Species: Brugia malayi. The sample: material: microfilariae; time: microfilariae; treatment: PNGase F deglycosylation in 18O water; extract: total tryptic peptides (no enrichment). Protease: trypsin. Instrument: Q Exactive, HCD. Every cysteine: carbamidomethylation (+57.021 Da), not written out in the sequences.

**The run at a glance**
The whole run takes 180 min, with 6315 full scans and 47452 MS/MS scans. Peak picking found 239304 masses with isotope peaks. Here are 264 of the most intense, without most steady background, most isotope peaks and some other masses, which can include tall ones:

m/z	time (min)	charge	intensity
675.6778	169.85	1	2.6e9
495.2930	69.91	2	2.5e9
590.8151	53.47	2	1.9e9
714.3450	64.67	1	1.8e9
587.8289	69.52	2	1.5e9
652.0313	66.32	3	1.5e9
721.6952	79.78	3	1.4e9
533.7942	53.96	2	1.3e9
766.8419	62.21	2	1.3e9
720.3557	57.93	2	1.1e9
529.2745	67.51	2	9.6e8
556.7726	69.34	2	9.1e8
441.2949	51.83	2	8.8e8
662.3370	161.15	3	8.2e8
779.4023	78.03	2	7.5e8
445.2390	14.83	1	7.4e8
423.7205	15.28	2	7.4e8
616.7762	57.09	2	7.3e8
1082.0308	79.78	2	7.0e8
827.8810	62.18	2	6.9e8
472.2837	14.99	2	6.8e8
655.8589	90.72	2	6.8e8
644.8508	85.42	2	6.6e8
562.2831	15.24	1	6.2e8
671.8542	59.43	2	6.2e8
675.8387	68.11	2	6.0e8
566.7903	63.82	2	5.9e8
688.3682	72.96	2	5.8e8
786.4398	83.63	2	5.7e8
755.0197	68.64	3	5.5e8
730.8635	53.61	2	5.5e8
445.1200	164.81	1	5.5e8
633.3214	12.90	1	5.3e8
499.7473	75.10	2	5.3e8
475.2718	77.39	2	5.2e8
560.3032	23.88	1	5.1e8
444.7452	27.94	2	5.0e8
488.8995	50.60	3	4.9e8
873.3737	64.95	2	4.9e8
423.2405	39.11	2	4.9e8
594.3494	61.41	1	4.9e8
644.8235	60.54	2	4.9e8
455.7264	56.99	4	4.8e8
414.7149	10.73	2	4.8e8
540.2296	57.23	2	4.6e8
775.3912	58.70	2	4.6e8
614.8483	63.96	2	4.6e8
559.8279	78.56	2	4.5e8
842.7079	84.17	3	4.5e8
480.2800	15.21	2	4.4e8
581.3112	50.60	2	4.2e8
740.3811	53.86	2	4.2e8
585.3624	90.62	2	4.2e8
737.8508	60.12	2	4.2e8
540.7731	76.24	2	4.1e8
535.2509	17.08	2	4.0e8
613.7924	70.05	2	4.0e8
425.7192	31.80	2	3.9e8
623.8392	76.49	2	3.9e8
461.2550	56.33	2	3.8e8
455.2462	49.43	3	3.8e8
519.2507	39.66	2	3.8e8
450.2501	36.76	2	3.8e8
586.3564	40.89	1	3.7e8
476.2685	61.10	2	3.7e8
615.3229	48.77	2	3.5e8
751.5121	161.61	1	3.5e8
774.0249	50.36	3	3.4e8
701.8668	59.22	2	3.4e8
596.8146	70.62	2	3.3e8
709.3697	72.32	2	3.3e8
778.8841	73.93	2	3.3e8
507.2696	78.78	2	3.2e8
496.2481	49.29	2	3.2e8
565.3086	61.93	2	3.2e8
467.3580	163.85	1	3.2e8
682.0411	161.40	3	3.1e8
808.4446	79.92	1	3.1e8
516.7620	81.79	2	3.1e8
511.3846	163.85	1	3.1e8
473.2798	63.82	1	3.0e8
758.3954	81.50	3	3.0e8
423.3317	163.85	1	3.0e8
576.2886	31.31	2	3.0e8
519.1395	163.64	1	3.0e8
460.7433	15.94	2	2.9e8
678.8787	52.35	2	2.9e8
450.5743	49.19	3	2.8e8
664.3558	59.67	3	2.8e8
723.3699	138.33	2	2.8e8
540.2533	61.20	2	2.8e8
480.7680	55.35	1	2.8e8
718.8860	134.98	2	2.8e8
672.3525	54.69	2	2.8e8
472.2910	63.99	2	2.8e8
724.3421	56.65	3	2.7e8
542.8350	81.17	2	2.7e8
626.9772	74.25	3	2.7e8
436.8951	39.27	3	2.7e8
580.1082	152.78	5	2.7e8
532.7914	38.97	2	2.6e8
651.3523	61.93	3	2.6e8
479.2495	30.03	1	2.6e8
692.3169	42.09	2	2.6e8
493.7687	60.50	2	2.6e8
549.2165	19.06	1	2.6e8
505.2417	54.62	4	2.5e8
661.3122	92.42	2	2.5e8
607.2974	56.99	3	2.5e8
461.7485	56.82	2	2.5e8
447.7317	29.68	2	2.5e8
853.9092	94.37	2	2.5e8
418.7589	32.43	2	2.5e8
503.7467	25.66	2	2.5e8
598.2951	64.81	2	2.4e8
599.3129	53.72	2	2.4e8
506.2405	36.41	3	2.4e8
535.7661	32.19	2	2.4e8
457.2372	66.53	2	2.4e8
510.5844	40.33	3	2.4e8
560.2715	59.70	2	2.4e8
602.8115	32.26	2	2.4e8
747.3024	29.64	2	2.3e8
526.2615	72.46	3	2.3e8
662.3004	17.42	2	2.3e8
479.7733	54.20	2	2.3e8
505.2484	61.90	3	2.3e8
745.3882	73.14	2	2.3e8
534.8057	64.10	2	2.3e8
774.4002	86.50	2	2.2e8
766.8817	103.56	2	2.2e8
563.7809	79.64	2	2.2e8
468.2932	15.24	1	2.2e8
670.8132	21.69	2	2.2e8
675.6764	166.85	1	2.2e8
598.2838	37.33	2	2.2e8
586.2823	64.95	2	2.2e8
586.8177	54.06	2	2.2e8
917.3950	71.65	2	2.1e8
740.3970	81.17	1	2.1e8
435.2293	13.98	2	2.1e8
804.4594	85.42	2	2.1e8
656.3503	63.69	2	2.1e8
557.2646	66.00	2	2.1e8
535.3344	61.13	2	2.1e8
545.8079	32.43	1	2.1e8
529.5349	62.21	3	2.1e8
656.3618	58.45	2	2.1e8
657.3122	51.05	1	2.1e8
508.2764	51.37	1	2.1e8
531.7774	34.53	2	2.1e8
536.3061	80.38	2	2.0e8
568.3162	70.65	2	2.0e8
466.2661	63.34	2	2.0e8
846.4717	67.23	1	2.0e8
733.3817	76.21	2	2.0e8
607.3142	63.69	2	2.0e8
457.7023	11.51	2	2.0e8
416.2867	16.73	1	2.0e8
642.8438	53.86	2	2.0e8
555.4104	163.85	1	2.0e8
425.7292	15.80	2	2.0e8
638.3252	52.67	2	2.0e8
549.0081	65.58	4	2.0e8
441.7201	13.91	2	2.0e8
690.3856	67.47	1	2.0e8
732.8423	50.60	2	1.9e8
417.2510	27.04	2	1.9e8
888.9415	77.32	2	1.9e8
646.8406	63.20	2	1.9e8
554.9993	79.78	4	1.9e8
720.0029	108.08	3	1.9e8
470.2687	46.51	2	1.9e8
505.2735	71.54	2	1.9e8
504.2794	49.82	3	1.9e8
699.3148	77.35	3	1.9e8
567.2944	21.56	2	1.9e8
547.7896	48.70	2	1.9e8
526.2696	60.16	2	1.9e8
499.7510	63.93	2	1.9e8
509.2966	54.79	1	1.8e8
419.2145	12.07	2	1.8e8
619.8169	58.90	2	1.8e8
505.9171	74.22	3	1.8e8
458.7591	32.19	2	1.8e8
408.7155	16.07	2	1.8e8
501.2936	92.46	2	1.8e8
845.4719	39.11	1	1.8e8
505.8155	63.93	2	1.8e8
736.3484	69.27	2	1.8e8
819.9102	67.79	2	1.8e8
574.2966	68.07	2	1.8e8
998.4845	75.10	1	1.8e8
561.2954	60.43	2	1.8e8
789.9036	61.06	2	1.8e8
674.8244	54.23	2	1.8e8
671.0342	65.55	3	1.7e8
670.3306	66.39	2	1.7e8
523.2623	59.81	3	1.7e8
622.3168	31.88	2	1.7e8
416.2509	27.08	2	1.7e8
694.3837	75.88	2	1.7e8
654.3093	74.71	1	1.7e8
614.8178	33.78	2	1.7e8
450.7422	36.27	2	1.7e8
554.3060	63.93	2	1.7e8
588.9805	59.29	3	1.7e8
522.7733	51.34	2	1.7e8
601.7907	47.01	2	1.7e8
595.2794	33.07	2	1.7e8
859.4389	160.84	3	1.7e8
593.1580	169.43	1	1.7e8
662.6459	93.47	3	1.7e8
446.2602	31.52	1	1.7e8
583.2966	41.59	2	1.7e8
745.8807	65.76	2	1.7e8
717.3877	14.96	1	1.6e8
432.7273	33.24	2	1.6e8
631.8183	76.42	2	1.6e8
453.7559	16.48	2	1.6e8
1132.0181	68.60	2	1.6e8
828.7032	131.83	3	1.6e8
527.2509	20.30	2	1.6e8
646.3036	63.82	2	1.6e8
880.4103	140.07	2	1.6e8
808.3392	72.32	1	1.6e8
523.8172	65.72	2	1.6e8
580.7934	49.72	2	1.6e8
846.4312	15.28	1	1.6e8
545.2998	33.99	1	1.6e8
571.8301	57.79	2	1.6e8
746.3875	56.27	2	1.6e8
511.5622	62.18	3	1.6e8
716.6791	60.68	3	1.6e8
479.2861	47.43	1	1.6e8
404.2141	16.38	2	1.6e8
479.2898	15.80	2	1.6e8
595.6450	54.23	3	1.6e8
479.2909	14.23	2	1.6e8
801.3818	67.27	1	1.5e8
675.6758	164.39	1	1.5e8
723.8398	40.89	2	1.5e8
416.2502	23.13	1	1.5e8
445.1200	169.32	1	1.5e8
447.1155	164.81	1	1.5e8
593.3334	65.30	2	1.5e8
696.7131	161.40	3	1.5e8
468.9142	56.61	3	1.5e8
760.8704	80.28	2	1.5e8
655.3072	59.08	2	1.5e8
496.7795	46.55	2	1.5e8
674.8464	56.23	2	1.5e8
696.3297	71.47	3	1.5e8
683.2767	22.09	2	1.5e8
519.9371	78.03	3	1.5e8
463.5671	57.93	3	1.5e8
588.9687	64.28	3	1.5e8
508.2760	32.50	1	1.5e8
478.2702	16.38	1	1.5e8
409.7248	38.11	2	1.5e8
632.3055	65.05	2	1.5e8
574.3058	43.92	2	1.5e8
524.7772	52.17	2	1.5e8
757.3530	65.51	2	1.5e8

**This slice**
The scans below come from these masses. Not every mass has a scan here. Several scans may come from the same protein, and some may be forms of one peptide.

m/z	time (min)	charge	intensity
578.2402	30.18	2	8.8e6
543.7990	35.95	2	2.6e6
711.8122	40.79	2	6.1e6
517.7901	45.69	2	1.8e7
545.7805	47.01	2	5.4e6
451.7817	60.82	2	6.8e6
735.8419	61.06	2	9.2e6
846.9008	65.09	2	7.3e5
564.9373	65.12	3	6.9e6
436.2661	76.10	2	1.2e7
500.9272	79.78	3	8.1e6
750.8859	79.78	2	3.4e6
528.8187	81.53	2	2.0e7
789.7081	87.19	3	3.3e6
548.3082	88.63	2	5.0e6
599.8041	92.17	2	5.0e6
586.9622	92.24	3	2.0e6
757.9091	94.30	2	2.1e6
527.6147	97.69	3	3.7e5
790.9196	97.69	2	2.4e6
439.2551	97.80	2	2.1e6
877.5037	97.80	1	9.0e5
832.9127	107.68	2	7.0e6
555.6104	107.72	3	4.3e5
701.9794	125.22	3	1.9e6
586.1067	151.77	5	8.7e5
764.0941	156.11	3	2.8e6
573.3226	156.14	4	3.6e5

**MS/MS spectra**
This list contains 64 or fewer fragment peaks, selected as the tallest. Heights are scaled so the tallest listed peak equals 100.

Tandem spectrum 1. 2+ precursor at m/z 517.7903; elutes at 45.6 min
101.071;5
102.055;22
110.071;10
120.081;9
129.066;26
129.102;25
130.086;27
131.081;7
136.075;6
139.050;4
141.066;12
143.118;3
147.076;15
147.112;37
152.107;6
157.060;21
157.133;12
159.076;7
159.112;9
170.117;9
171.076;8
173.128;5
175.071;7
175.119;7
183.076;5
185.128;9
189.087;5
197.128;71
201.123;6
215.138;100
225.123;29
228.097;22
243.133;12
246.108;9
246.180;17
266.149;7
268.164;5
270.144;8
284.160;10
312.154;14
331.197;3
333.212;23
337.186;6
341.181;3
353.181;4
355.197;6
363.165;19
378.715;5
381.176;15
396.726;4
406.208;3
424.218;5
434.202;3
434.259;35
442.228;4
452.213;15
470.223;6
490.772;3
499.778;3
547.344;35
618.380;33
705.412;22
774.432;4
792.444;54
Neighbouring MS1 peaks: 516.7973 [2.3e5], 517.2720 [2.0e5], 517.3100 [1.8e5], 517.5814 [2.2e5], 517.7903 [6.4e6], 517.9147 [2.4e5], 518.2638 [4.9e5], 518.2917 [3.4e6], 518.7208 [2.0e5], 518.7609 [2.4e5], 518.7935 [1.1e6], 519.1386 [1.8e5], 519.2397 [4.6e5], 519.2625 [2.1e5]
First choice: ELSSALTSVK
Assignment confidence: secure
From: BMA-SEL-9 (bma-sel-9, A0A1U7F459)
Explained peaks:
a1	102.055
y1-H2O	129.102
y1-NH3	130.086
int(SA-CO)	131.081
int(SA-H2O)	141.066
int(SS-CO)	147.076
y1	147.112
int(SS-H2O)	157.060
int(AL-CO)	157.133
int(SA)	159.076
int(TS-H2O)	171.076
int(LS-CO)	173.128
int(SS)	175.071
int(AL)	185.128
int(TS)	189.087
int(LS)	201.123
a2	215.138
b2-H2O	225.123
int(SSA-H2O)	228.097
b2	243.133
int(SSA)	246.108
y2	246.180
b3-H2O	312.154
y3	333.212
y8²⁺	396.726
y4	434.259
b5-H2O	470.223
y5	547.344
y6	618.380
y7	705.412
y8-H2O	774.432
y8	792.444

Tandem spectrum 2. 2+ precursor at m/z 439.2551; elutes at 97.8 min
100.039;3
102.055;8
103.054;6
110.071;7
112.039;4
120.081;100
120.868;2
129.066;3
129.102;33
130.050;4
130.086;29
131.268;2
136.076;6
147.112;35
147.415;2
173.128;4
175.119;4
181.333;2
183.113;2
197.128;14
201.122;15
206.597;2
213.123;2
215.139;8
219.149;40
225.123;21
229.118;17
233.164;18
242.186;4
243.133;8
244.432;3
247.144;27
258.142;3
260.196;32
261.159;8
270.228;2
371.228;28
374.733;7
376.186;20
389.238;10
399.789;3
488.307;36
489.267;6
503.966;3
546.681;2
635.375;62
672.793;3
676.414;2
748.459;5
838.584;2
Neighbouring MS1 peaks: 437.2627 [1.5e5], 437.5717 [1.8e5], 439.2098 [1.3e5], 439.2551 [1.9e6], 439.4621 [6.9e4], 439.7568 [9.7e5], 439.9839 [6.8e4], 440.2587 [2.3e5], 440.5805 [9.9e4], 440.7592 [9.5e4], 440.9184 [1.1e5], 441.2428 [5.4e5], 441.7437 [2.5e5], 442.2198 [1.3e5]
First choice: (ac)-SIFVELK
Assignment confidence: secure
From: Eukaryotic translation initiation factor 3 subunit K (Bm1_52955, A8QDN3)
Explained peaks:
a1	102.055
immonium F	120.081
y1-H2O	129.102
b1	130.050
y1-NH3	130.086
y1	147.112
int(VE-CO)	201.122
a2	215.139
int(FV-CO)	219.149
b2-H2O	225.123
int(VE)	229.118
int(IF-CO)	233.164
y2-H2O	242.186
b2	243.133
int(FV)	247.144
y2	260.196
int(IF)	261.159
y3-H2O	371.228
y6²⁺	374.733
int(FVE)	376.186
y3	389.238
y4	488.307
b4	489.267
y5	635.375
y6	748.459

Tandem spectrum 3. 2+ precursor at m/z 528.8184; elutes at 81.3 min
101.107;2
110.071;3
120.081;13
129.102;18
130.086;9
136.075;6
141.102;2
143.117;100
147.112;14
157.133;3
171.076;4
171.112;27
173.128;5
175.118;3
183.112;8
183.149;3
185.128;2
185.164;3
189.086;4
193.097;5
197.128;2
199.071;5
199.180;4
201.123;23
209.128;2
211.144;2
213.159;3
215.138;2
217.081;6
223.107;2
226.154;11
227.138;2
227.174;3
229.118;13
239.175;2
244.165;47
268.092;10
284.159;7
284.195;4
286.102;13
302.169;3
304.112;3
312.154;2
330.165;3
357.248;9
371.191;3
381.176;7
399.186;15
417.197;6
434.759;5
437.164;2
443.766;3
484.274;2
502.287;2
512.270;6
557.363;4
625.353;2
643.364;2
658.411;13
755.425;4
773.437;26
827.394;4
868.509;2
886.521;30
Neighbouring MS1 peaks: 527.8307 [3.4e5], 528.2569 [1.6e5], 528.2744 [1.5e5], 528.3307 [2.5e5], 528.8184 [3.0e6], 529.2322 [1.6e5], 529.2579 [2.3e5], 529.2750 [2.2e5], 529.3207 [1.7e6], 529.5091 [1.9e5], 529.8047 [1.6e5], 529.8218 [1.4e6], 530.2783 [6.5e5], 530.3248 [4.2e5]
First choice: GILDTSILPK
Assignment confidence: secure
From: Anaphase-promoting complex subunit 4 WD40 domain-containing protein (Bm8696, A0A4E9EZ39)
Explained peaks:
immonium K	101.107
y1-H2O	129.102
y1-NH3	130.086
a2	143.117
y1	147.112
int(TS-H2O)	171.076
b2	171.112
int(SI-CO)	173.128
int(SI-H2O)	183.112
int(LP-CO)	183.149
int(TS)	189.086
int(DT-H2O)	199.071
int(IL-CO)	199.180
int(SI)	201.123
int(LP)	211.144
int(DT)	217.081
y2-H2O	226.154
y2-NH3	227.138
int(IL)	227.174
int(LD)	229.118
y2	244.165
int(TSI-H2O)	284.159
b3	284.195
int(DTS-H2O)	286.102
int(TSI)	302.169
int(DTS)	304.112
int(LDT-H2O)	312.154
int(LDT)	330.165
y3	357.248
int(LDTS)	417.197
y8-H2O²⁺	434.759
y8²⁺	443.766
y5	557.363
y6	658.411
y7-H2O	755.425
y7	773.437
y8-H2O	868.509
y8	886.521

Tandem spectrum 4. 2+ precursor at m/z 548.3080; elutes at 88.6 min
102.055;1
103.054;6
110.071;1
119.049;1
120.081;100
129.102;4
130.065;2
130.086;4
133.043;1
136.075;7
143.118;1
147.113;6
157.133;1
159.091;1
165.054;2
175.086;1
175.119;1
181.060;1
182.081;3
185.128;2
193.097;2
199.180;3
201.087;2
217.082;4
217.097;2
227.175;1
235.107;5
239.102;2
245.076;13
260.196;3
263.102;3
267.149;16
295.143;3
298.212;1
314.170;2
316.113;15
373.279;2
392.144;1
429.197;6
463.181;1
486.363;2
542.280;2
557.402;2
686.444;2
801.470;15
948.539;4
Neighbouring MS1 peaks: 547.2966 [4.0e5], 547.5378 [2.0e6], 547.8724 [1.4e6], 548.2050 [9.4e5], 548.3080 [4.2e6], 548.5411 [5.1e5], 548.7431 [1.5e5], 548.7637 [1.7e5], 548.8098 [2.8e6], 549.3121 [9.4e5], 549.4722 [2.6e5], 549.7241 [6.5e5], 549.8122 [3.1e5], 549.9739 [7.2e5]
First choice: FFDEALLIK
Assignment confidence: secure
From: BTB/POZ domain containing protein (Bm8155, A0A0K0JUX9)
Explained peaks:
immonium E	102.055
immonium F	120.081
y1-H2O	129.102
y1-NH3	130.086
y1	147.113
int(AL-CO)	157.133
int(AL)	185.128
int(LL-CO)	199.180
int(EA)	201.087
int(DE-CO)	217.082
int(LL)	227.175
int(FD-CO)	235.107
int(DE)	245.076
y2	260.196
int(FD)	263.102
a2	267.149
b2	295.143
int(ALL)	298.212
int(EAL)	314.170
int(DEA)	316.113
y3	373.279
int(FDE)	392.144
int(DEAL)	429.197
int(FDEA)	463.181
y4	486.363
y5	557.402
y6	686.444
y7	801.470
y8	948.539

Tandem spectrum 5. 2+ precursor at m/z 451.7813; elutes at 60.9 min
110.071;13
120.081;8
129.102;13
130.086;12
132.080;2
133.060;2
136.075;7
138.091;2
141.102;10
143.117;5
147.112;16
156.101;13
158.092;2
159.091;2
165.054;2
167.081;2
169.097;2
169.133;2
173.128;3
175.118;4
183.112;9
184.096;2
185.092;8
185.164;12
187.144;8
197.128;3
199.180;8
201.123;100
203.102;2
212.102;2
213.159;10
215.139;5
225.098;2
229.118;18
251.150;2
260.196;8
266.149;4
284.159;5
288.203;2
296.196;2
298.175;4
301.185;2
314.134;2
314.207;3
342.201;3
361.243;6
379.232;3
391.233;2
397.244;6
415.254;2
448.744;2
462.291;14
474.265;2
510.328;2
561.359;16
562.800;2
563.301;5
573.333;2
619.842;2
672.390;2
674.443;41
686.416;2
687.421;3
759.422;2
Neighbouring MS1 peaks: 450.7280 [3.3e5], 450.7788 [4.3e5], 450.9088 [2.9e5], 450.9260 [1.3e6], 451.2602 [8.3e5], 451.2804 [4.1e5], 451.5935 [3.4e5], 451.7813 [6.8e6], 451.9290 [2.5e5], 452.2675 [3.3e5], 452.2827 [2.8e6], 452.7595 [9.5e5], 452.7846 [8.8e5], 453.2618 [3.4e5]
First choice: DILVTTLK
Assignment confidence: probable
From: Eukaryotic translation initiation factor 3 subunit K (Bm1_52955, A8QDN3)
Explained peaks:
y1-H2O	129.102
y1-NH3	130.086
y1	147.112
int(TT-H2O)	185.092
int(LV-CO)	185.164
int(TL-CO)	187.144
int(TL-H2O)	197.128
a2	201.123
int(TT)	203.102
int(LV)	213.159
int(TL)	215.139
b2	229.118
y2	260.196
a3	314.207
b3	342.201
y3	361.243
int(LVTT)	415.254
y4	462.291
y5	561.359
y6	674.443

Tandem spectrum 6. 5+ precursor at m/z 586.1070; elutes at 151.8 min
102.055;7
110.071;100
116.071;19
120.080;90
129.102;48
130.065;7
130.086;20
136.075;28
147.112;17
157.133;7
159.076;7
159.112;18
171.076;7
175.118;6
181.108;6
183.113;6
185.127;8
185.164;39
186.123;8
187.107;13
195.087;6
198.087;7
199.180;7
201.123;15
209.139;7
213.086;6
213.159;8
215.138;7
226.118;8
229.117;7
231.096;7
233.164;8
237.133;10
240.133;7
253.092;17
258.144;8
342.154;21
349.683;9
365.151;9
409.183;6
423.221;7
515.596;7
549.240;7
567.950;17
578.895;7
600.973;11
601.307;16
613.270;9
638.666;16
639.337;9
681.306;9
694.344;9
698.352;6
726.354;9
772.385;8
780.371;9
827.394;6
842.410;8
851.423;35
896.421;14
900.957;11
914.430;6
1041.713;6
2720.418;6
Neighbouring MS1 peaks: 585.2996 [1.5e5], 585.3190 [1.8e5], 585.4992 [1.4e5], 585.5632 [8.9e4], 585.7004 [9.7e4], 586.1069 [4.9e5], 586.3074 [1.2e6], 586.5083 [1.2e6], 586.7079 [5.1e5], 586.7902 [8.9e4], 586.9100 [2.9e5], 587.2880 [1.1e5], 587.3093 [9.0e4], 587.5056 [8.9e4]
First choice: FGHVN(deam)GLTSVLVGTGVHDLNKVEEFEK
Assignment confidence: probable
From: Bm4759 (Bm4759, A0A0K0JG16)
Explained peaks:
immonium E	102.055
immonium H	110.071
immonium F	120.080
y1-H2O	129.102
y1-NH3	130.086
y1	147.112
int(GT)	159.076
int(SV-CO)	159.112
int(VL-CO)	185.164
int(SV)	187.107
int(GH)	195.087
int(DL-CO)	201.123
int(HV-CO)	209.139
int(VL)	213.159
int(LT)	215.138
int(DL)	229.117
int(HV)	237.133
int(HD)	253.092
y2-H2O	258.144
b3	342.154
int(GHVN(deam))	409.183
y3	423.221
y15³⁺	567.950
y16³⁺	600.973
y16³⁺ iso1	601.307
b6	613.270
y17³⁺	638.666
y5	681.306
y11²⁺	694.344
b7	726.354
y13²⁺	772.385
y6	780.371
b8	827.394
y15-H2O²⁺	842.410
y15²⁺	851.423
b9-H2O	896.421
y16²⁺	900.957
b9	914.430

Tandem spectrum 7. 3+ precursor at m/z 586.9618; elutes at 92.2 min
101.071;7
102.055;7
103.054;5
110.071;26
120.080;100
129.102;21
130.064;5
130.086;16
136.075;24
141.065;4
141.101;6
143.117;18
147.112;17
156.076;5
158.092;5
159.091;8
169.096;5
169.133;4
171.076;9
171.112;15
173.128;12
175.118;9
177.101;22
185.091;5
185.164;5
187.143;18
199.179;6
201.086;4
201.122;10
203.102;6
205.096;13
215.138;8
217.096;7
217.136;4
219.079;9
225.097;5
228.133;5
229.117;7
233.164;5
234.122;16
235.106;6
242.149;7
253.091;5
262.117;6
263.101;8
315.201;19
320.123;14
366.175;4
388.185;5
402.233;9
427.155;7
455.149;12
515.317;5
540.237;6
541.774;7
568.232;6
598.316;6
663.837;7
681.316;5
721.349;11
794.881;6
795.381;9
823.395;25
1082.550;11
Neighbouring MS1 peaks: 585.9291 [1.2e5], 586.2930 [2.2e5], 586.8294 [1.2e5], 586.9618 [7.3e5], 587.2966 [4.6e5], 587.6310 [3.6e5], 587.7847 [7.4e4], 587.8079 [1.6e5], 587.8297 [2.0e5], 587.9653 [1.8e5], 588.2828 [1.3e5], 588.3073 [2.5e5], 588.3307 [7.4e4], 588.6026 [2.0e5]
First choice: IGFDMLSDDHILSPAK
Assignment confidence: secure
From: Bm4759 (Bm4759, A0A0K0JG16)
Explained peaks:
immonium H	110.071
immonium F	120.080
y1-H2O	129.102
y1-NH3	130.086
int(PA-CO)	141.101
a2	143.117
y1	147.112
int(PA)	169.096
b2	171.112
int(GF-CO)	177.101
int(SP)	185.091
y2-NH3	201.122
int(GF)	205.096
int(DH-CO)	225.097
int(FD-CO)	235.106
int(DH)	253.091
int(FD)	263.101
y3	315.201
int(GFD)	320.123
int(DHI)	366.175
y4	402.233
int(SDDH)	455.149
y5	515.317
y10²⁺	541.774
y11²⁺	598.316
y12²⁺	663.837
y13²⁺	721.349
y14²⁺	794.881
y14²⁺ iso1	795.381
y15²⁺	823.395
y10	1082.550

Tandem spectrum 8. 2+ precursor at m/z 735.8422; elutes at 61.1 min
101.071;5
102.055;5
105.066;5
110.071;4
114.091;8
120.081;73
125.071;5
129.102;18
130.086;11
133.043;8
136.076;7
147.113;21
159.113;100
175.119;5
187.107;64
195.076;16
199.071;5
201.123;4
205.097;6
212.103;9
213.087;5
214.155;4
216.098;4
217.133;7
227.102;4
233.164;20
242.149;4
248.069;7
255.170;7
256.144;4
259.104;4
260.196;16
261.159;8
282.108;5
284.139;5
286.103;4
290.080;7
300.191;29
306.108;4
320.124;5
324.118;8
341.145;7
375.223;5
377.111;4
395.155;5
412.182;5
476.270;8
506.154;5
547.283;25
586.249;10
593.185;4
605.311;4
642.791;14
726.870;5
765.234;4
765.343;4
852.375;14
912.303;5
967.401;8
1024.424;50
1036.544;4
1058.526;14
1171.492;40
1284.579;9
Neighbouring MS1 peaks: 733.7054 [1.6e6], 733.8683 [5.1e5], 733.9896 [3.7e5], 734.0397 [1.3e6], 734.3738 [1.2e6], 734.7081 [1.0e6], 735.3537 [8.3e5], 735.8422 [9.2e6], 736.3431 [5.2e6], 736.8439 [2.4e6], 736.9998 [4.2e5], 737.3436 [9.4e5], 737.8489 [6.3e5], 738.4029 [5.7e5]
First choice: SVIFGDSCETDIK
Assignment confidence: secure
From: Bm4759 (Bm4759, A0A0K0JG16)
Explained peaks:
immonium E	102.055
immonium F	120.081
y1-H2O	129.102
y1-NH3	130.086
immonium C(cam)	133.043
y1	147.113
a2	159.113
b2	187.107
int(FG)	205.097
int(IF-CO)	233.164
int(SC)	248.069
y2	260.196
int(IF)	261.159
int(CE)	290.080
b3	300.191
int(FGD)	320.124
y3	375.223
int(SCE)	377.111
y4	476.270
int(CETD)	506.154
y10²⁺	586.249
y5	605.311
y11²⁺	642.791
y6	765.343
y7	852.375
y8	967.401
y9	1024.424
y10	1171.492
y11	1284.579

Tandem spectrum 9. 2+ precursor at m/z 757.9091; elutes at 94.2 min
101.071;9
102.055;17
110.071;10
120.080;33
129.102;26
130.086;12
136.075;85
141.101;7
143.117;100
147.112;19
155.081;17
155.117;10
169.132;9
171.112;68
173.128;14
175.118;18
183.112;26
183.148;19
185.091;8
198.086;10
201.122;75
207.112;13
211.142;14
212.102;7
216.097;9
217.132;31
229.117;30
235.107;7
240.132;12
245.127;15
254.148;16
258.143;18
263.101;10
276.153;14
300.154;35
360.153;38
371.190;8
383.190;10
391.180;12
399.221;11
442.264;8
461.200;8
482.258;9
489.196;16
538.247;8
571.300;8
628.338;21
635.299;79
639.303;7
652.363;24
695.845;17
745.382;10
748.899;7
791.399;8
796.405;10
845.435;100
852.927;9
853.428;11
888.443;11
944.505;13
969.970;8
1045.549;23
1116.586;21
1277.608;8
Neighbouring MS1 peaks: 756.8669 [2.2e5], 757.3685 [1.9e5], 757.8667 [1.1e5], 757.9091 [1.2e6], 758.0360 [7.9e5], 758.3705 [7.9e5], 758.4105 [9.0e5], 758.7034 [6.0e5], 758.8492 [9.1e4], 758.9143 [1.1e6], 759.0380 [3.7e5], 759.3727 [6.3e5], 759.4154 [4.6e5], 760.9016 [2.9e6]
First choice: GIEVATVPLPFDEK
Assignment confidence: secure
From: BTB/POZ domain containing protein (Bm8155, A0A0K0JUX9)
Explained peaks:
immonium E	102.055
immonium F	120.080
y1-H2O	129.102
y1-NH3	130.086
a2	143.117
y1	147.112
b2	171.112
int(TV-CO)	173.128
int(TV-H2O)	183.112
int(PL-CO)	183.148
int(TV)	201.122
int(PL)	211.142
int(PF-CO)	217.132
int(EV)	229.117
int(FD-CO)	235.107
int(PF)	245.127
y2-H2O	258.143
int(FD)	263.101
y2	276.153
b3	300.154
int(PFD)	360.153
y3	391.180
b4	399.221
int(PFDE)	489.196
y4	538.247
b6	571.300
y5	635.299
b7-H2O	652.363
precursor-H2O²⁺	748.899
y7	845.435
y8	944.505
y9	1045.549
y10	1116.586

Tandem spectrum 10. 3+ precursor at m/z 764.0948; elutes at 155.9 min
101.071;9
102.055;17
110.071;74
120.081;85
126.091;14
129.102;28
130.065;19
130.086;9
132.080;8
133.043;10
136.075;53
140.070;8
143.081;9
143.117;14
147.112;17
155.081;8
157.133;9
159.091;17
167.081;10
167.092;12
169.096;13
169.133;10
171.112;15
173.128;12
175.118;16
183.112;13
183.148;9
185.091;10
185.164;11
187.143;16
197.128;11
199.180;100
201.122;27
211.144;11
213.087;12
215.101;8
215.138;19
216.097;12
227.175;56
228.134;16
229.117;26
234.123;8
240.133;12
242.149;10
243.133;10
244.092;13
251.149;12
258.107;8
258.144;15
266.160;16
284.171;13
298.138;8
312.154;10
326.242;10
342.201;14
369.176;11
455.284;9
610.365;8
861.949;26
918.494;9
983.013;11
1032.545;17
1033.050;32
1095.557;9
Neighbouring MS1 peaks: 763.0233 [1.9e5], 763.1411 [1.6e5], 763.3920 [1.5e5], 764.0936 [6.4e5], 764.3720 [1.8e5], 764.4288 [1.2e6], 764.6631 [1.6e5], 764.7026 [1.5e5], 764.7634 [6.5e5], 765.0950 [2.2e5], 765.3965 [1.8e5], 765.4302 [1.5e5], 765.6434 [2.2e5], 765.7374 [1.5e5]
First choice: LIVELSGLAAEVDQELNVIHK
Assignment confidence: probable
From: U4/U6 small nuclear ribonucleoprotein Prp31 (bma-prp-31, A0A0K0IZP0)
Explained peaks:
immonium Q	101.071
immonium E	102.055
immonium H	110.071
y1-H2O	129.102
y1-NH3	130.086
y1	147.112
a2	199.180
b2	227.175
int(LSG-H2O)	240.133
int(GLA)	242.149
int(LSG)	258.144
y2-H2O	266.160
y2	284.171
b3	326.242
int(IVE)	342.201
b4	455.284
y5	610.365
y16²⁺	861.949
y17²⁺	918.494
y18²⁺	983.013
y19²⁺	1032.545
y19²⁺ iso1	1033.050

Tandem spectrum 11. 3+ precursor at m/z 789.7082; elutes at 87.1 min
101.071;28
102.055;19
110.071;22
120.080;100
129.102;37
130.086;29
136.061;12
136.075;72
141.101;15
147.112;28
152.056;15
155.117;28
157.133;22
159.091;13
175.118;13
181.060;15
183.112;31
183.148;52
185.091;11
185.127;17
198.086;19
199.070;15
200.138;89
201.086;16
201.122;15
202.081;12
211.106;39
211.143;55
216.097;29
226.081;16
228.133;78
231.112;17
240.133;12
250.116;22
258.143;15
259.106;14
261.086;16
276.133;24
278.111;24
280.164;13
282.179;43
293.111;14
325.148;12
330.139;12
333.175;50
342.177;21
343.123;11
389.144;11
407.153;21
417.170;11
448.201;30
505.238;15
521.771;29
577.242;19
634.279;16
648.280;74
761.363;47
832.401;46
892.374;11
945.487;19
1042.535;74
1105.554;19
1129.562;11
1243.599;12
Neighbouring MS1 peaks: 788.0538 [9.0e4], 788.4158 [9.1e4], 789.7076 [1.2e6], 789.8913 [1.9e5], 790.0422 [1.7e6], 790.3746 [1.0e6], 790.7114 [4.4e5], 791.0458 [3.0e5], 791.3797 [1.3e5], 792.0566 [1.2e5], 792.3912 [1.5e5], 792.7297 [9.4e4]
First choice: NLNYEFQSQNSPLAIAEDGEK
Assignment confidence: secure
From: Anaphase-promoting complex subunit 4 WD40 domain-containing protein (Bm8696, A0A4E9EZ39)
Explained peaks:
immonium Q	101.071
immonium E	102.055
immonium F	120.080
y1-H2O	129.102
y1-NH3	130.086
immonium Y	136.075
y1	147.112
int(LA-CO)	157.133
int(PL-CO)	183.148
int(SP)	185.091
int(LA)	185.127
int(QS-H2O)	198.086
a2	200.138
int(AE)	201.086
int(NS)	202.081
b2-NH3	211.106
int(PL)	211.143
int(QS)	216.097
b2	228.133
int(NY-CO)	250.116
y2-H2O	258.143
int(FQ)	276.133
int(NY)	278.111
int(PLA)	282.179
int(YE)	293.111
b3-NH3	325.148
int(SQN)	330.139
y3	333.175
b3	342.177
int(NYE-H2O)	389.144
int(NYE)	407.153
int(SQNS)	417.170
y4	448.201
b4	505.238
y10²⁺	521.771
y5	577.242
b5	634.279
y6	648.280
y7	761.363
y8	832.401
b7-NH3	892.374
y9	945.487
y10	1042.535
y11	1129.562
y12	1243.599

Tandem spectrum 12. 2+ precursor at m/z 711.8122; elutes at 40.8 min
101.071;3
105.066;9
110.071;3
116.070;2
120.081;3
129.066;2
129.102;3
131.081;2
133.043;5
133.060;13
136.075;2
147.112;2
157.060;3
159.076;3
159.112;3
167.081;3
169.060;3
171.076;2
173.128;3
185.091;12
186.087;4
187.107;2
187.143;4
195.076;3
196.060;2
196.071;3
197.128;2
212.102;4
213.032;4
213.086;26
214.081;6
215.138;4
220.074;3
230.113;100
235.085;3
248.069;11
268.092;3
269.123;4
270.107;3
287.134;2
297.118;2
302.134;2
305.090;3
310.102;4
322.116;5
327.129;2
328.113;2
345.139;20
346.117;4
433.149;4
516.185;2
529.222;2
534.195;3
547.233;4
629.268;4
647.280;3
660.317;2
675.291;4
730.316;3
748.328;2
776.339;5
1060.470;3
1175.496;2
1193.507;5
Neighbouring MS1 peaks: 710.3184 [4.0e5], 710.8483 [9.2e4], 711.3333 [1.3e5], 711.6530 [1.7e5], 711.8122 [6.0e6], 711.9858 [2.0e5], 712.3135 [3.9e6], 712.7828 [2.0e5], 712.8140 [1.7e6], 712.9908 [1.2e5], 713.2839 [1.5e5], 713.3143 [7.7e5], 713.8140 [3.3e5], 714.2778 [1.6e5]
First choice: SCGQTLTGSSVDPN
Assignment confidence: secure
From: Anaphase-promoting complex subunit 4 WD40 domain-containing protein (Bm8696, A0A4E9EZ39)
Explained peaks:
immonium Q	101.071
int(TG-CO)	131.081
immonium C(cam)	133.043
y1	133.060
int(TG)	159.076
int(SV-CO)	159.112
int(GQ)	186.087
int(SV)	187.107
int(TL-CO)	187.143
int(TL-H2O)	197.128
y2-H2O	212.102
y2-NH3	213.086
int(TL)	215.138
a2	220.074
y2	230.113
b2	248.069
int(GQT-H2O)	269.123
int(GQT)	287.134
int(SVD)	302.134
b3	305.090
y3-H2O	327.129
y3-NH3	328.113
y3	345.139
int(CGQ)	346.117
b4	433.149
b5-H2O	516.185
b5	534.195
b6-H2O	629.268
b6	647.280
y7	675.291
b7-H2O	730.316
b7	748.328
y8	776.339
b11-H2O	1060.470
b12-H2O	1175.496
b12	1193.507

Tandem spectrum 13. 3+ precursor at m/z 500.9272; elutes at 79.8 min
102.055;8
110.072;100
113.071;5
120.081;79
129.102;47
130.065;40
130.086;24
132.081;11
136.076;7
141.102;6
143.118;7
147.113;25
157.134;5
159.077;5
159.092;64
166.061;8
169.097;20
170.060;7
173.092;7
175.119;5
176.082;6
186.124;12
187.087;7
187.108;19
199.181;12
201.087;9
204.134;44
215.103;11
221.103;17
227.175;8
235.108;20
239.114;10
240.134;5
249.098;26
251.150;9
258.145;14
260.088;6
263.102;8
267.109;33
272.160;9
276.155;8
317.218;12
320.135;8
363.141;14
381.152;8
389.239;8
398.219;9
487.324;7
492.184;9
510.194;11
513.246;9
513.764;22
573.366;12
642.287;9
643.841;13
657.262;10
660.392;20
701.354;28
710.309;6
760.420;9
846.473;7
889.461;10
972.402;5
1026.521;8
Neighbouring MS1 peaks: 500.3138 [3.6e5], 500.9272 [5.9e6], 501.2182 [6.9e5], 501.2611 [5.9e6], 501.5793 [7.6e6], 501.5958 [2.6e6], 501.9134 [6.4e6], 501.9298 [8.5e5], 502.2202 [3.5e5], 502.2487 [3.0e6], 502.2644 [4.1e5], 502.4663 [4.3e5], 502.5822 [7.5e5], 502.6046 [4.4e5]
First choice: VDFIHEASDGLIGK
Assignment confidence: secure
From: U4/U6 small nuclear ribonucleoprotein Prp31 (bma-prp-31, A0A0K0IZP0)
Explained peaks:
immonium E	102.055
immonium H	110.072
immonium F	120.081
y1-H2O	129.102
y1-NH3	130.086
y1	147.113
y2-H2O	186.124
a2	187.108
y2	204.134
b2	215.103
int(SDG)	260.088
y3	317.218
int(FIH)	398.219
y5	487.324
int(DFIH)	513.246
y10²⁺	513.764
y12²⁺	643.841
y13²⁺	701.354
y8	760.420
y9	889.461
y10	1026.521

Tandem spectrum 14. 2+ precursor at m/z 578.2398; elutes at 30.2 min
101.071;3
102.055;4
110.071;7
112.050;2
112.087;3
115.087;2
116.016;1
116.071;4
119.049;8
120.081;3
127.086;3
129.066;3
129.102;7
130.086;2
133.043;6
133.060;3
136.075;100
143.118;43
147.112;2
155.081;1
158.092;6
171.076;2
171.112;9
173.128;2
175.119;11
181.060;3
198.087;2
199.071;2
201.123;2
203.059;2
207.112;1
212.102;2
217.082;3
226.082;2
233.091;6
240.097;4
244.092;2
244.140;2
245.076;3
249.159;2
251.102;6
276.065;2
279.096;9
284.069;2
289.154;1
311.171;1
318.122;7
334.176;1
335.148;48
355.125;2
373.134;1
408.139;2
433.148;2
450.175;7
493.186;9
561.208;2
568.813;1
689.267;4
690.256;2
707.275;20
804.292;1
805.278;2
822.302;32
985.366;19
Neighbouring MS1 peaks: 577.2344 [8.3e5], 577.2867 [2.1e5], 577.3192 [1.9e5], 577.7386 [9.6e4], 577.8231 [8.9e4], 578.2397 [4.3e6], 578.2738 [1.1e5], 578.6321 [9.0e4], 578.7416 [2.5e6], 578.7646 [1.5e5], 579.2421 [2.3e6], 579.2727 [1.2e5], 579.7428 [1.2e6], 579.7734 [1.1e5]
First choice: GLYDEQDCR
Assignment confidence: secure
From: Bm3273 (Bm3273, A0A0H5S7V7)
Explained peaks:
immonium Q	101.071
immonium E	102.055
immonium R-NH3	112.087
immonium C(cam)	133.043
immonium Y	136.075
a2	143.118
y1-NH3	158.092
b2	171.112
y1	175.119
int(DE-CO)	217.082
int(QD)	244.092
int(DE)	245.076
int(YD-CO)	251.102
int(DC)	276.065
int(YD)	279.096
y2-NH3	318.122
b3	334.176
y2	335.148
int(DEQ-H2O)	355.125
int(DEQ)	373.134
int(YDE)	408.139
y3-NH3	433.148
y3	450.175
y7²⁺	493.186
y4-NH3	561.208
y5-NH3	690.256
y5	707.275
y6-NH3	805.278
y6	822.302
y7	985.366

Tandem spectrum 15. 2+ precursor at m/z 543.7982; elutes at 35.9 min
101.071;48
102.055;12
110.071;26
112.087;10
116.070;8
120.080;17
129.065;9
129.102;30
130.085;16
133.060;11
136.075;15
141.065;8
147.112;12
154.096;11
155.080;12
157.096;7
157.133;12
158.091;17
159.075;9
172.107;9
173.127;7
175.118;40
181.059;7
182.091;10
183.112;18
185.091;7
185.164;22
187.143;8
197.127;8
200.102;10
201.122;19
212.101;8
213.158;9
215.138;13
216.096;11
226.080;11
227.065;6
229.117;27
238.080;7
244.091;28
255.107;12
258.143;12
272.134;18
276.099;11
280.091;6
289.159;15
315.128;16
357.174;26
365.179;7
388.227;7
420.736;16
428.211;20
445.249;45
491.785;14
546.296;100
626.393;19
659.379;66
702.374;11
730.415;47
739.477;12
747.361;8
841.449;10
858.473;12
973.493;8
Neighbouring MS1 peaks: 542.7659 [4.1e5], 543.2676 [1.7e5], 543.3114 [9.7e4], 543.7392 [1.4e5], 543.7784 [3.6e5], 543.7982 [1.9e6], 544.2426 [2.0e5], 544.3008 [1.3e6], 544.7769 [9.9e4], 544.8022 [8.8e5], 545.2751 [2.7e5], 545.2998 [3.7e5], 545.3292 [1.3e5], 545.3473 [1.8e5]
First choice: LDQAITGVNR
Assignment confidence: secure
From: Eukaryotic translation initiation factor 3 subunit K (Bm1_52955, A8QDN3)
Explained peaks:
immonium Q	101.071
immonium R-NH3	112.087
int(GV-CO)	129.102
int(TG-H2O)	141.065
int(GV)	157.096
y1-NH3	158.091
int(TG)	159.075
int(QA-CO)	172.107
y1	175.118
int(IT-CO)	187.143
int(IT-H2O)	197.127
int(QA)	200.102
a2	201.122
int(IT)	215.138
int(DQ-CO)	216.096
b2	229.117
int(DQ)	244.091
int(TGV)	258.143
y2-NH3	272.134
y2	289.159
int(DQA)	315.128
b3	357.174
y3	388.227
y8-H2O²⁺	420.736
b4	428.211
y4	445.249
y5	546.296
y6	659.379
y7	730.415
y8-NH3	841.449
y8	858.473
y9	973.493

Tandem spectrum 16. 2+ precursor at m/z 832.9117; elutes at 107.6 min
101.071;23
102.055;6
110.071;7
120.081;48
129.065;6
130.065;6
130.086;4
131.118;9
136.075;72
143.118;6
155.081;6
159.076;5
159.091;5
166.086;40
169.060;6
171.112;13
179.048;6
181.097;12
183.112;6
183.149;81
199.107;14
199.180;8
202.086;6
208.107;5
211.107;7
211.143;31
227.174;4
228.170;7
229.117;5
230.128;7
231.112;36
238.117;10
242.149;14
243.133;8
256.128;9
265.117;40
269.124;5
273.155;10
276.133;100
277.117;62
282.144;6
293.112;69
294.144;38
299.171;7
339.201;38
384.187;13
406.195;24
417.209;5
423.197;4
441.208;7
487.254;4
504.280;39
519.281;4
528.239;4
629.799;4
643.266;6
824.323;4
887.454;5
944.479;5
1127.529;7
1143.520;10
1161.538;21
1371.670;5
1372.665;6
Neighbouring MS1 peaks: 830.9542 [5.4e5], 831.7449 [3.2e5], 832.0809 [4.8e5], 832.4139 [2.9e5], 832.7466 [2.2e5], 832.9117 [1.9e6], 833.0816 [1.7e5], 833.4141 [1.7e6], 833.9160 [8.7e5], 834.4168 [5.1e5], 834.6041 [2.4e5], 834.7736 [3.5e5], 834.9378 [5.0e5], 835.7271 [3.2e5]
First choice: YELLDSGPTGQPIQF
Assignment confidence: secure
From: Bm3273 (Bm3273, A0A0H5S7V7)
Explained peaks:
immonium Q	101.071
immonium E	102.055
immonium F	120.081
immonium Y	136.075
int(GP)	155.081
int(TG)	159.076
y1	166.086
int(PT-CO)	171.112
int(PT-H2O)	181.097
int(PI-CO)	183.149
int(PT)	199.107
int(LL-CO)	199.180
int(PI)	211.143
int(LL)	227.174
int(LD)	229.117
int(GPT-H2O)	238.117
int(IQ)	242.149
int(EL)	243.133
int(GPT)	256.128
a2	265.117
y2-H2O	276.133
y2-NH3	277.117
b2	293.112
y2	294.144
int(QPI)	339.201
int(PTGQ)	384.187
b3	406.195
y4-NH3	487.254
y4	504.280
b4	519.281
y8	887.454
y9	944.479
b11-H2O	1143.520
b11	1161.538
b13	1371.670
b13 iso1	1372.665

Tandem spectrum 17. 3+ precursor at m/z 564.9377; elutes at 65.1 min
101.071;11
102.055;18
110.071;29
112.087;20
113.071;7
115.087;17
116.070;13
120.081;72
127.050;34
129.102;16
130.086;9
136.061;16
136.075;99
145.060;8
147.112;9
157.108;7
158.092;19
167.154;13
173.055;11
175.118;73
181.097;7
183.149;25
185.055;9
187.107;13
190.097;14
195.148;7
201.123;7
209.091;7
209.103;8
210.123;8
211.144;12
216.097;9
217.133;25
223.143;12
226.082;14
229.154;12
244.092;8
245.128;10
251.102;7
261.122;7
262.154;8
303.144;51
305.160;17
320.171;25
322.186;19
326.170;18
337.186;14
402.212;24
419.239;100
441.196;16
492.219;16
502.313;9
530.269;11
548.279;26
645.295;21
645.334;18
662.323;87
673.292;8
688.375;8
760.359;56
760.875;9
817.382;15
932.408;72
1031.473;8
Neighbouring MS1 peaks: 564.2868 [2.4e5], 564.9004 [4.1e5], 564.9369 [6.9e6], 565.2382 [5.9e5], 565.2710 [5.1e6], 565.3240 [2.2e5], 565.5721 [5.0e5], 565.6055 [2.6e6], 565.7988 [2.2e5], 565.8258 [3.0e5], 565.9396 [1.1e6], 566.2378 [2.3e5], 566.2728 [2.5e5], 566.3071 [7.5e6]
First choice: GDYRPLDDVNEPFR
Assignment confidence: secure
From: Eukaryotic translation initiation factor 3 subunit K (Bm1_52955, A8QDN3)
Explained peaks:
immonium E	102.055
immonium R-NH3	112.087
immonium F	120.081
immonium Y	136.075
a2	145.060
y1-H2O	157.108
y1-NH3	158.092
b2	173.055
y1	175.118
int(PL-CO)	183.149
y3²⁺	210.123
int(PL)	211.144
int(NE-CO)	216.097
int(PF-CO)	217.133
int(NE-H2O)	226.082
int(NE)	244.092
int(PF)	245.128
y2-NH3	305.160
int(YR)	320.171
y2	322.186
int(PLD)	326.170
y3-NH3	402.212
y3	419.239
int(PLDD)	441.196
b4	492.219
y4-H2O	530.269
y4	548.279
y5-NH3	645.295
y5	662.323
y12²⁺	760.875
b7	817.382
b8	932.408
b9	1031.473

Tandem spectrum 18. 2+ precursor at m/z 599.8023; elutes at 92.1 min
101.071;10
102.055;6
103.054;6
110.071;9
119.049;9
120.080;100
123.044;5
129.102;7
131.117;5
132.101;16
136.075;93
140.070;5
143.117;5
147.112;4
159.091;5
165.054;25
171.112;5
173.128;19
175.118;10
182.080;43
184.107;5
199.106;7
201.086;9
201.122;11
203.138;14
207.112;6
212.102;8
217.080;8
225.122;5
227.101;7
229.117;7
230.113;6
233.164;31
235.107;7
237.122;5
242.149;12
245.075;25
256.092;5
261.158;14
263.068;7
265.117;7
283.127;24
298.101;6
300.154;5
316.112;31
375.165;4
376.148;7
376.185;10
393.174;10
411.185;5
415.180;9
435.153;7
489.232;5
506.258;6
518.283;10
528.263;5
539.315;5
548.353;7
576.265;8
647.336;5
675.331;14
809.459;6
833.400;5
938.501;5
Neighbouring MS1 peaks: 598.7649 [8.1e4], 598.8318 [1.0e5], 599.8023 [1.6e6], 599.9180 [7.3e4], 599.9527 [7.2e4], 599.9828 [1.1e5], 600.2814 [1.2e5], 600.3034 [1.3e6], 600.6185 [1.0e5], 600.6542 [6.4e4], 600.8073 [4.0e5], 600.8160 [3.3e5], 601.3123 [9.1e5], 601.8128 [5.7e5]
First choice: FLDEAVIQTY
Assignment confidence: secure
From: BTB/POZ domain containing protein (Bm8155, A0A0K0JUX9)
Explained peaks:
immonium Q	101.071
immonium E	102.055
immonium F	120.080
immonium Y	136.075
int(AV-CO)	143.117
int(AV)	171.112
y1	182.080
int(EA)	201.086
int(LD-CO)	201.122
int(QT-H2O)	212.102
int(DE-CO)	217.080
int(LD)	229.117
int(QT)	230.113
a2	233.164
int(IQ)	242.149
int(DE)	245.075
b2	261.158
y2-H2O	265.117
y2	283.127
int(DEA-H2O)	298.101
int(EAV)	300.154
int(DEA)	316.112
b3	376.185
y3-H2O	393.174
y3	411.185
int(DEAV)	415.180
y4-H2O	506.258
b5	576.265
a6	647.336
b6	675.331

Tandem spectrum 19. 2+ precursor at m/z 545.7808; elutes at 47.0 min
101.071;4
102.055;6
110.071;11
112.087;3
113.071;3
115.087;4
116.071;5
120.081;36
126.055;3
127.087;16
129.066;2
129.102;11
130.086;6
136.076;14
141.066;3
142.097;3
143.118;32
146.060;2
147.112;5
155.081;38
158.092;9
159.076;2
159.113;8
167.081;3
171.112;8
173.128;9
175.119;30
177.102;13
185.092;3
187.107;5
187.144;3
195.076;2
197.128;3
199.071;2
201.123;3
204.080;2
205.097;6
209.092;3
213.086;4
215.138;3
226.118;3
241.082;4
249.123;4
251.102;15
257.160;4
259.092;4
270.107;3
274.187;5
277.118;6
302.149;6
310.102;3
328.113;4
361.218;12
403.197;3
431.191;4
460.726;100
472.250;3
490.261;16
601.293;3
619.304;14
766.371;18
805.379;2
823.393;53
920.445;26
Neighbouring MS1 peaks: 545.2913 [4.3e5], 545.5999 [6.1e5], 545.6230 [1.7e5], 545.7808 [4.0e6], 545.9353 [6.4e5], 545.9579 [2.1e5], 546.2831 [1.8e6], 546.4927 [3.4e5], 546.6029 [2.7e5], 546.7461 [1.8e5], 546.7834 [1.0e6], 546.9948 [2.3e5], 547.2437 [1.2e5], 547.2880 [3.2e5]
First choice: AVPGFEESVR
Assignment confidence: secure
From: Eukaryotic translation initiation factor 3 subunit K (Bm1_52955, A8QDN3)
Explained peaks:
immonium E	102.055
immonium R-NH3	112.087
immonium F	120.081
int(PG-CO)	127.087
a2	143.118
int(PG)	155.081
y1-NH3	158.092
int(SV-CO)	159.113
b2	171.112
y1	175.119
int(GF-CO)	177.102
int(SV)	187.107
int(VP)	197.128
int(GF)	205.097
int(EE-H2O)	241.082
int(FE-CO)	249.123
y2-NH3	257.160
int(EE)	259.092
y2	274.187
int(FE)	277.118
int(PGF)	302.149
y3	361.218
y7-H2O²⁺	403.197
int(PGFE)	431.191
y8²⁺	460.726
b5	472.250
y4	490.261
b6	601.293
y5	619.304
y6	766.371
y7-H2O	805.379
y7	823.393
y8	920.445

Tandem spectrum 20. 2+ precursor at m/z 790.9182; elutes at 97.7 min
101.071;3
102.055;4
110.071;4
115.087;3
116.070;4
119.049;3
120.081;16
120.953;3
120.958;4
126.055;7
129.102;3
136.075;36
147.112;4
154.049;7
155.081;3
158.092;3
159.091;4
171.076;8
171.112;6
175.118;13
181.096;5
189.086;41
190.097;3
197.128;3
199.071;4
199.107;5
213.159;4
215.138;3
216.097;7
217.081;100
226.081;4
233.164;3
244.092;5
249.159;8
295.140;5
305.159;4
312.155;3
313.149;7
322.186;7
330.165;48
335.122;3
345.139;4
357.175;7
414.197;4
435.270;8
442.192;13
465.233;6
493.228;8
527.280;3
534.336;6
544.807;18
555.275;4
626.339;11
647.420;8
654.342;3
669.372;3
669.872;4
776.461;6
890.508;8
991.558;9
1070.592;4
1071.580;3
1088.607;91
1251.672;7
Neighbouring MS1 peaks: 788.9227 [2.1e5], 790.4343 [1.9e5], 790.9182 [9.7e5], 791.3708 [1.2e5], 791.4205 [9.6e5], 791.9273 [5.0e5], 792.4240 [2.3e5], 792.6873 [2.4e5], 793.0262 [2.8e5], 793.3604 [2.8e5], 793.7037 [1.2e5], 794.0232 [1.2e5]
First choice: SELYPTNELVIFR
Assignment confidence: secure
From: BTB/POZ domain containing protein (Bm8155, A0A0K0JUX9)
Explained peaks:
immonium E	102.055
immonium F	120.081
immonium Y	136.075
y1-NH3	158.092
int(PT-CO)	171.112
y1	175.118
int(PT-H2O)	181.096
a2	189.086
b2-H2O	199.071
int(PT)	199.107
int(LV)	213.159
int(TN)	216.097
b2	217.081
int(NE-H2O)	226.081
int(NE)	244.092
int(PTN-H2O)	295.140
y2-NH3	305.159
b3-H2O	312.155
int(PTN)	313.149
y2	322.186
b3	330.165
int(TNE)	345.139
int(NEL)	357.175
y3	435.270
int(PTNE)	442.192
a4	465.233
b4	493.228
y4	534.336
y9²⁺	544.807
int(PTNEL)	555.275
y10²⁺	626.339
y5	647.420
int(PTNELV)	654.342
y6	776.461
y7	890.508
y8	991.558
y9-H2O	1070.592
y9-NH3	1071.580
y9	1088.607
y10	1251.672

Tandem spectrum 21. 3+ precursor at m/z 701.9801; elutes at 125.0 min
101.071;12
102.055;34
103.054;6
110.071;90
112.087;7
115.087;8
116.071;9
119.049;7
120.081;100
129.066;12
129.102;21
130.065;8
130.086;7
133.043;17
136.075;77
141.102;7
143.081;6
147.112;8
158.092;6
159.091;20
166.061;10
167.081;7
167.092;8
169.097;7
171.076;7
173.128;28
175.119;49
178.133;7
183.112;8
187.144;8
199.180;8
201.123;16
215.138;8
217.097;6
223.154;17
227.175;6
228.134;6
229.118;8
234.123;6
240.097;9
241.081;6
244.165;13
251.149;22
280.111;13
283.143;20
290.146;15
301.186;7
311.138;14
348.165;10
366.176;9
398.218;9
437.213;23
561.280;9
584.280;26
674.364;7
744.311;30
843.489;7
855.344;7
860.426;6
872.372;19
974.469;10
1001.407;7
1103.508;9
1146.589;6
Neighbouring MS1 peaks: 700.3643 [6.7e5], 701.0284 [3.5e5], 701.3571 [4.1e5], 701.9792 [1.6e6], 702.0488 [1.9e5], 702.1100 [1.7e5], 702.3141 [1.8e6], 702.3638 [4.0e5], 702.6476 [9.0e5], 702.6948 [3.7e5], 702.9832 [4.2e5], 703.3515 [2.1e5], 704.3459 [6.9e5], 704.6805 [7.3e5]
First choice: YFIHIDANEEQCFFDR
Assignment confidence: secure
From: BMA-SEL-9 (bma-sel-9, A0A1U7F459)
Explained peaks:
immonium Q	101.071
immonium E	102.055
immonium H	110.071
immonium R-NH3	112.087
immonium F	120.081
immonium C(cam)	133.043
immonium Y	136.075
y1-NH3	158.092
y1	175.119
int(ID-CO)	201.123
int(IH-CO)	223.154
int(ID)	229.118
int(IH)	251.149
a2	283.143
y2	290.146
b2	311.138
int(HID)	366.176
int(FIH)	398.218
y3	437.213
b4	561.280
y4	584.280
b5	674.364
y5	744.311
y6-NH3	855.344
b7	860.426
y6	872.372
b8	974.469
y7	1001.407
b9	1103.508

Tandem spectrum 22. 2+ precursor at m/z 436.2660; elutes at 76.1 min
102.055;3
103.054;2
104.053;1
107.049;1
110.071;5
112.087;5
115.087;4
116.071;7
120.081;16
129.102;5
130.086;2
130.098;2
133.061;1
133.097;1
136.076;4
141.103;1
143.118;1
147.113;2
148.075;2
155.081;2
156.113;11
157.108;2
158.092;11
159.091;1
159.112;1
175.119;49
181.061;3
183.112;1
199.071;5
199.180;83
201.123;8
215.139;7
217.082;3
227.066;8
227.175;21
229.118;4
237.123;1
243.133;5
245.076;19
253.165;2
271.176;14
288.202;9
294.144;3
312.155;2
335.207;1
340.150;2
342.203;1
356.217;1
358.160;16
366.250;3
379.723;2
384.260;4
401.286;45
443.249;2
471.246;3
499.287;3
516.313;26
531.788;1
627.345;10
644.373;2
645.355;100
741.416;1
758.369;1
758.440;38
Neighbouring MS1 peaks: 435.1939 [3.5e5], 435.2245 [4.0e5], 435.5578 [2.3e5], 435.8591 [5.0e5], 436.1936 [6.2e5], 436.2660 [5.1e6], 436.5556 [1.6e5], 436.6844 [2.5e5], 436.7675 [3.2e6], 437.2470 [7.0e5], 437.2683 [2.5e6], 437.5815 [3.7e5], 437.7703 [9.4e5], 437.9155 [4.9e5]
First choice: LLEDLLR
Assignment confidence: outside chance
Other contenders: LLEDLIR (outside chance); ILEDLIR (outside chance)
From: Mitochondrial fission 1 protein (Bm1_26785, A0A0H5S2I6)
Explained peaks under the best match:
immonium E	102.055
immonium R-NH3	112.087
y1-H2O	157.108
y1-NH3	158.092
y1	175.119
a2	199.180
int(DL-CO)	201.123
int(LE-CO)	215.139
int(ED-CO)	217.082
int(ED-H2O)	227.066
b2	227.175
int(DL)	229.118
int(LE)	243.133
int(ED)	245.076
y2-NH3	271.176
y2	288.202
int(LED-H2O)	340.150
int(DLL)	342.203
b3	356.217
int(LED)	358.160
y6²⁺	379.723
y3-NH3	384.260
y3	401.286
a4	443.249
b4	471.246
y4-NH3	499.287
y4	516.313
y5-H2O	627.345
y5	645.355
y6-NH3	741.416
y6	758.440

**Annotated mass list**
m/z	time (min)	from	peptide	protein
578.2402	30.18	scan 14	GLYDEQDCR	Bm3273 (A0A0H5S7V7)
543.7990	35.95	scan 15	LDQAITGVNR	Bm1_52955
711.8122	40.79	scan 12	SCGQTLTGSSVDPN	Anaphase-promoting complex subunit 4 WD40 domain-containing protein (A0A4E9EZ39)
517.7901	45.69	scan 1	ELSSALTSVK	bma-sel-9
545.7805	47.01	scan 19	AVPGFEESVR	Bm1_52955
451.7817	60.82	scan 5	DILVTTLK	Bm1_52955
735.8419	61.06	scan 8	SVIFGDSCETDIK	Bm4759 (A0A0K0JG16)
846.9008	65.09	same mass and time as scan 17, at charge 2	GDYRPLDDVNEPFR	Bm1_52955
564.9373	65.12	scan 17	GDYRPLDDVNEPFR	Bm1_52955
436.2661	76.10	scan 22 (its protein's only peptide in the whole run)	LLEDLLR (I or L uncertain)	Mitochondrial fission 1 protein (A0A0H5S2I6) (rests on one peptide)
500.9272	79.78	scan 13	VDFIHEASDGLIGK	bma-prp-31
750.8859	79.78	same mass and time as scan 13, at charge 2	VDFIHEASDGLIGK	bma-prp-31
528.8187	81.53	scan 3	GILDTSILPK	Anaphase-promoting complex subunit 4 WD40 domain-containing protein (A0A4E9EZ39)
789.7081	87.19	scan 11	NLNYEFQSQNSPLAIAEDGEK	Anaphase-promoting complex subunit 4 WD40 domain-containing protein (A0A4E9EZ39)
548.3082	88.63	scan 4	FFDEALLIK	BTB/POZ domain containing protein (A0A0K0JUX9)
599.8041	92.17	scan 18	FLDEAVIQTY	BTB/POZ domain containing protein (A0A0K0JUX9)
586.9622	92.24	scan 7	IGFDMLSDDHILSPAK	Bm4759 (A0A0K0JG16)
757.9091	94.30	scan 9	GIEVATVPLPFDEK	BTB/POZ domain containing protein (A0A0K0JUX9)
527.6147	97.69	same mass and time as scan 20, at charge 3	SELYPTNELVIFR	BTB/POZ domain containing protein (A0A0K0JUX9)
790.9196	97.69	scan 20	SELYPTNELVIFR	BTB/POZ domain containing protein (A0A0K0JUX9)
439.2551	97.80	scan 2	(ac)-SIFVELK	Bm1_52955
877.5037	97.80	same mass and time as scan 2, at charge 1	(ac)-SIFVELK	Bm1_52955
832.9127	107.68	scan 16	YELLDSGPTGQPIQF	Bm3273 (A0A0H5S7V7)
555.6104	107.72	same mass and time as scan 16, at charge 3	YELLDSGPTGQPIQF	Bm3273 (A0A0H5S7V7)
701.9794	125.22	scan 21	YFIHIDANEEQCFFDR	bma-sel-9
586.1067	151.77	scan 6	FGHVN(deam)GLTSVLVGTGVHDLNKVEEFEK	Bm4759 (A0A0K0JG16)
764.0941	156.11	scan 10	LIVELSGLAAEVDQELNVIHK	bma-prp-31
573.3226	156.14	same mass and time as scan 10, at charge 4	LIVELSGLAAEVDQELNVIHK	bma-prp-31

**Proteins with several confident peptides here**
- Scans 1 and 21: 2 peptides of BMA-SEL-9 (bma-sel-9, A0A1U7F459). These scans cover residues 18-33 and 141-150 of its 206 residues.
- Scans 2, 5, 15, 17 and 19: 5 peptides of Eukaryotic translation initiation factor 3 subunit K (Bm1_52955, A8QDN3). These scans cover residues 2-8, 11-20, 45-52, 123-136 and 147-156 of its 236 residues.
- Scans 3, 11 and 12: 3 peptides of Anaphase-promoting complex subunit 4 WD40 domain-containing protein (Bm8696, A0A4E9EZ39). These scans cover residues 1355-1375, 1378-1387 and 1409-1422 of its 1538 residues.
- Scans 4, 9, 18 and 20: 4 peptides of BTB/POZ domain containing protein (Bm8155, A0A0K0JUX9). These scans cover residues 170-178, 212-224, 430-439 and 444-457 of its 497 residues.
- Scans 6, 7 and 8: 3 peptides of Bm4759 (Bm4759, A0A0K0JG16). These scans cover residues 72-87 and 238-277 of its 301 residues.
- Scans 10 and 13: 2 peptides of U4/U6 small nuclear ribonucleoprotein Prp31 (bma-prp-31, A0A0K0IZP0). These scans cover residues 87-107 and 301-314 of its 493 residues.
- Scans 14 and 16: 2 peptides of Bm3273 (Bm3273, A0A0H5S7V7). These scans cover residues 79-87 and 178-192 of its 420 residues.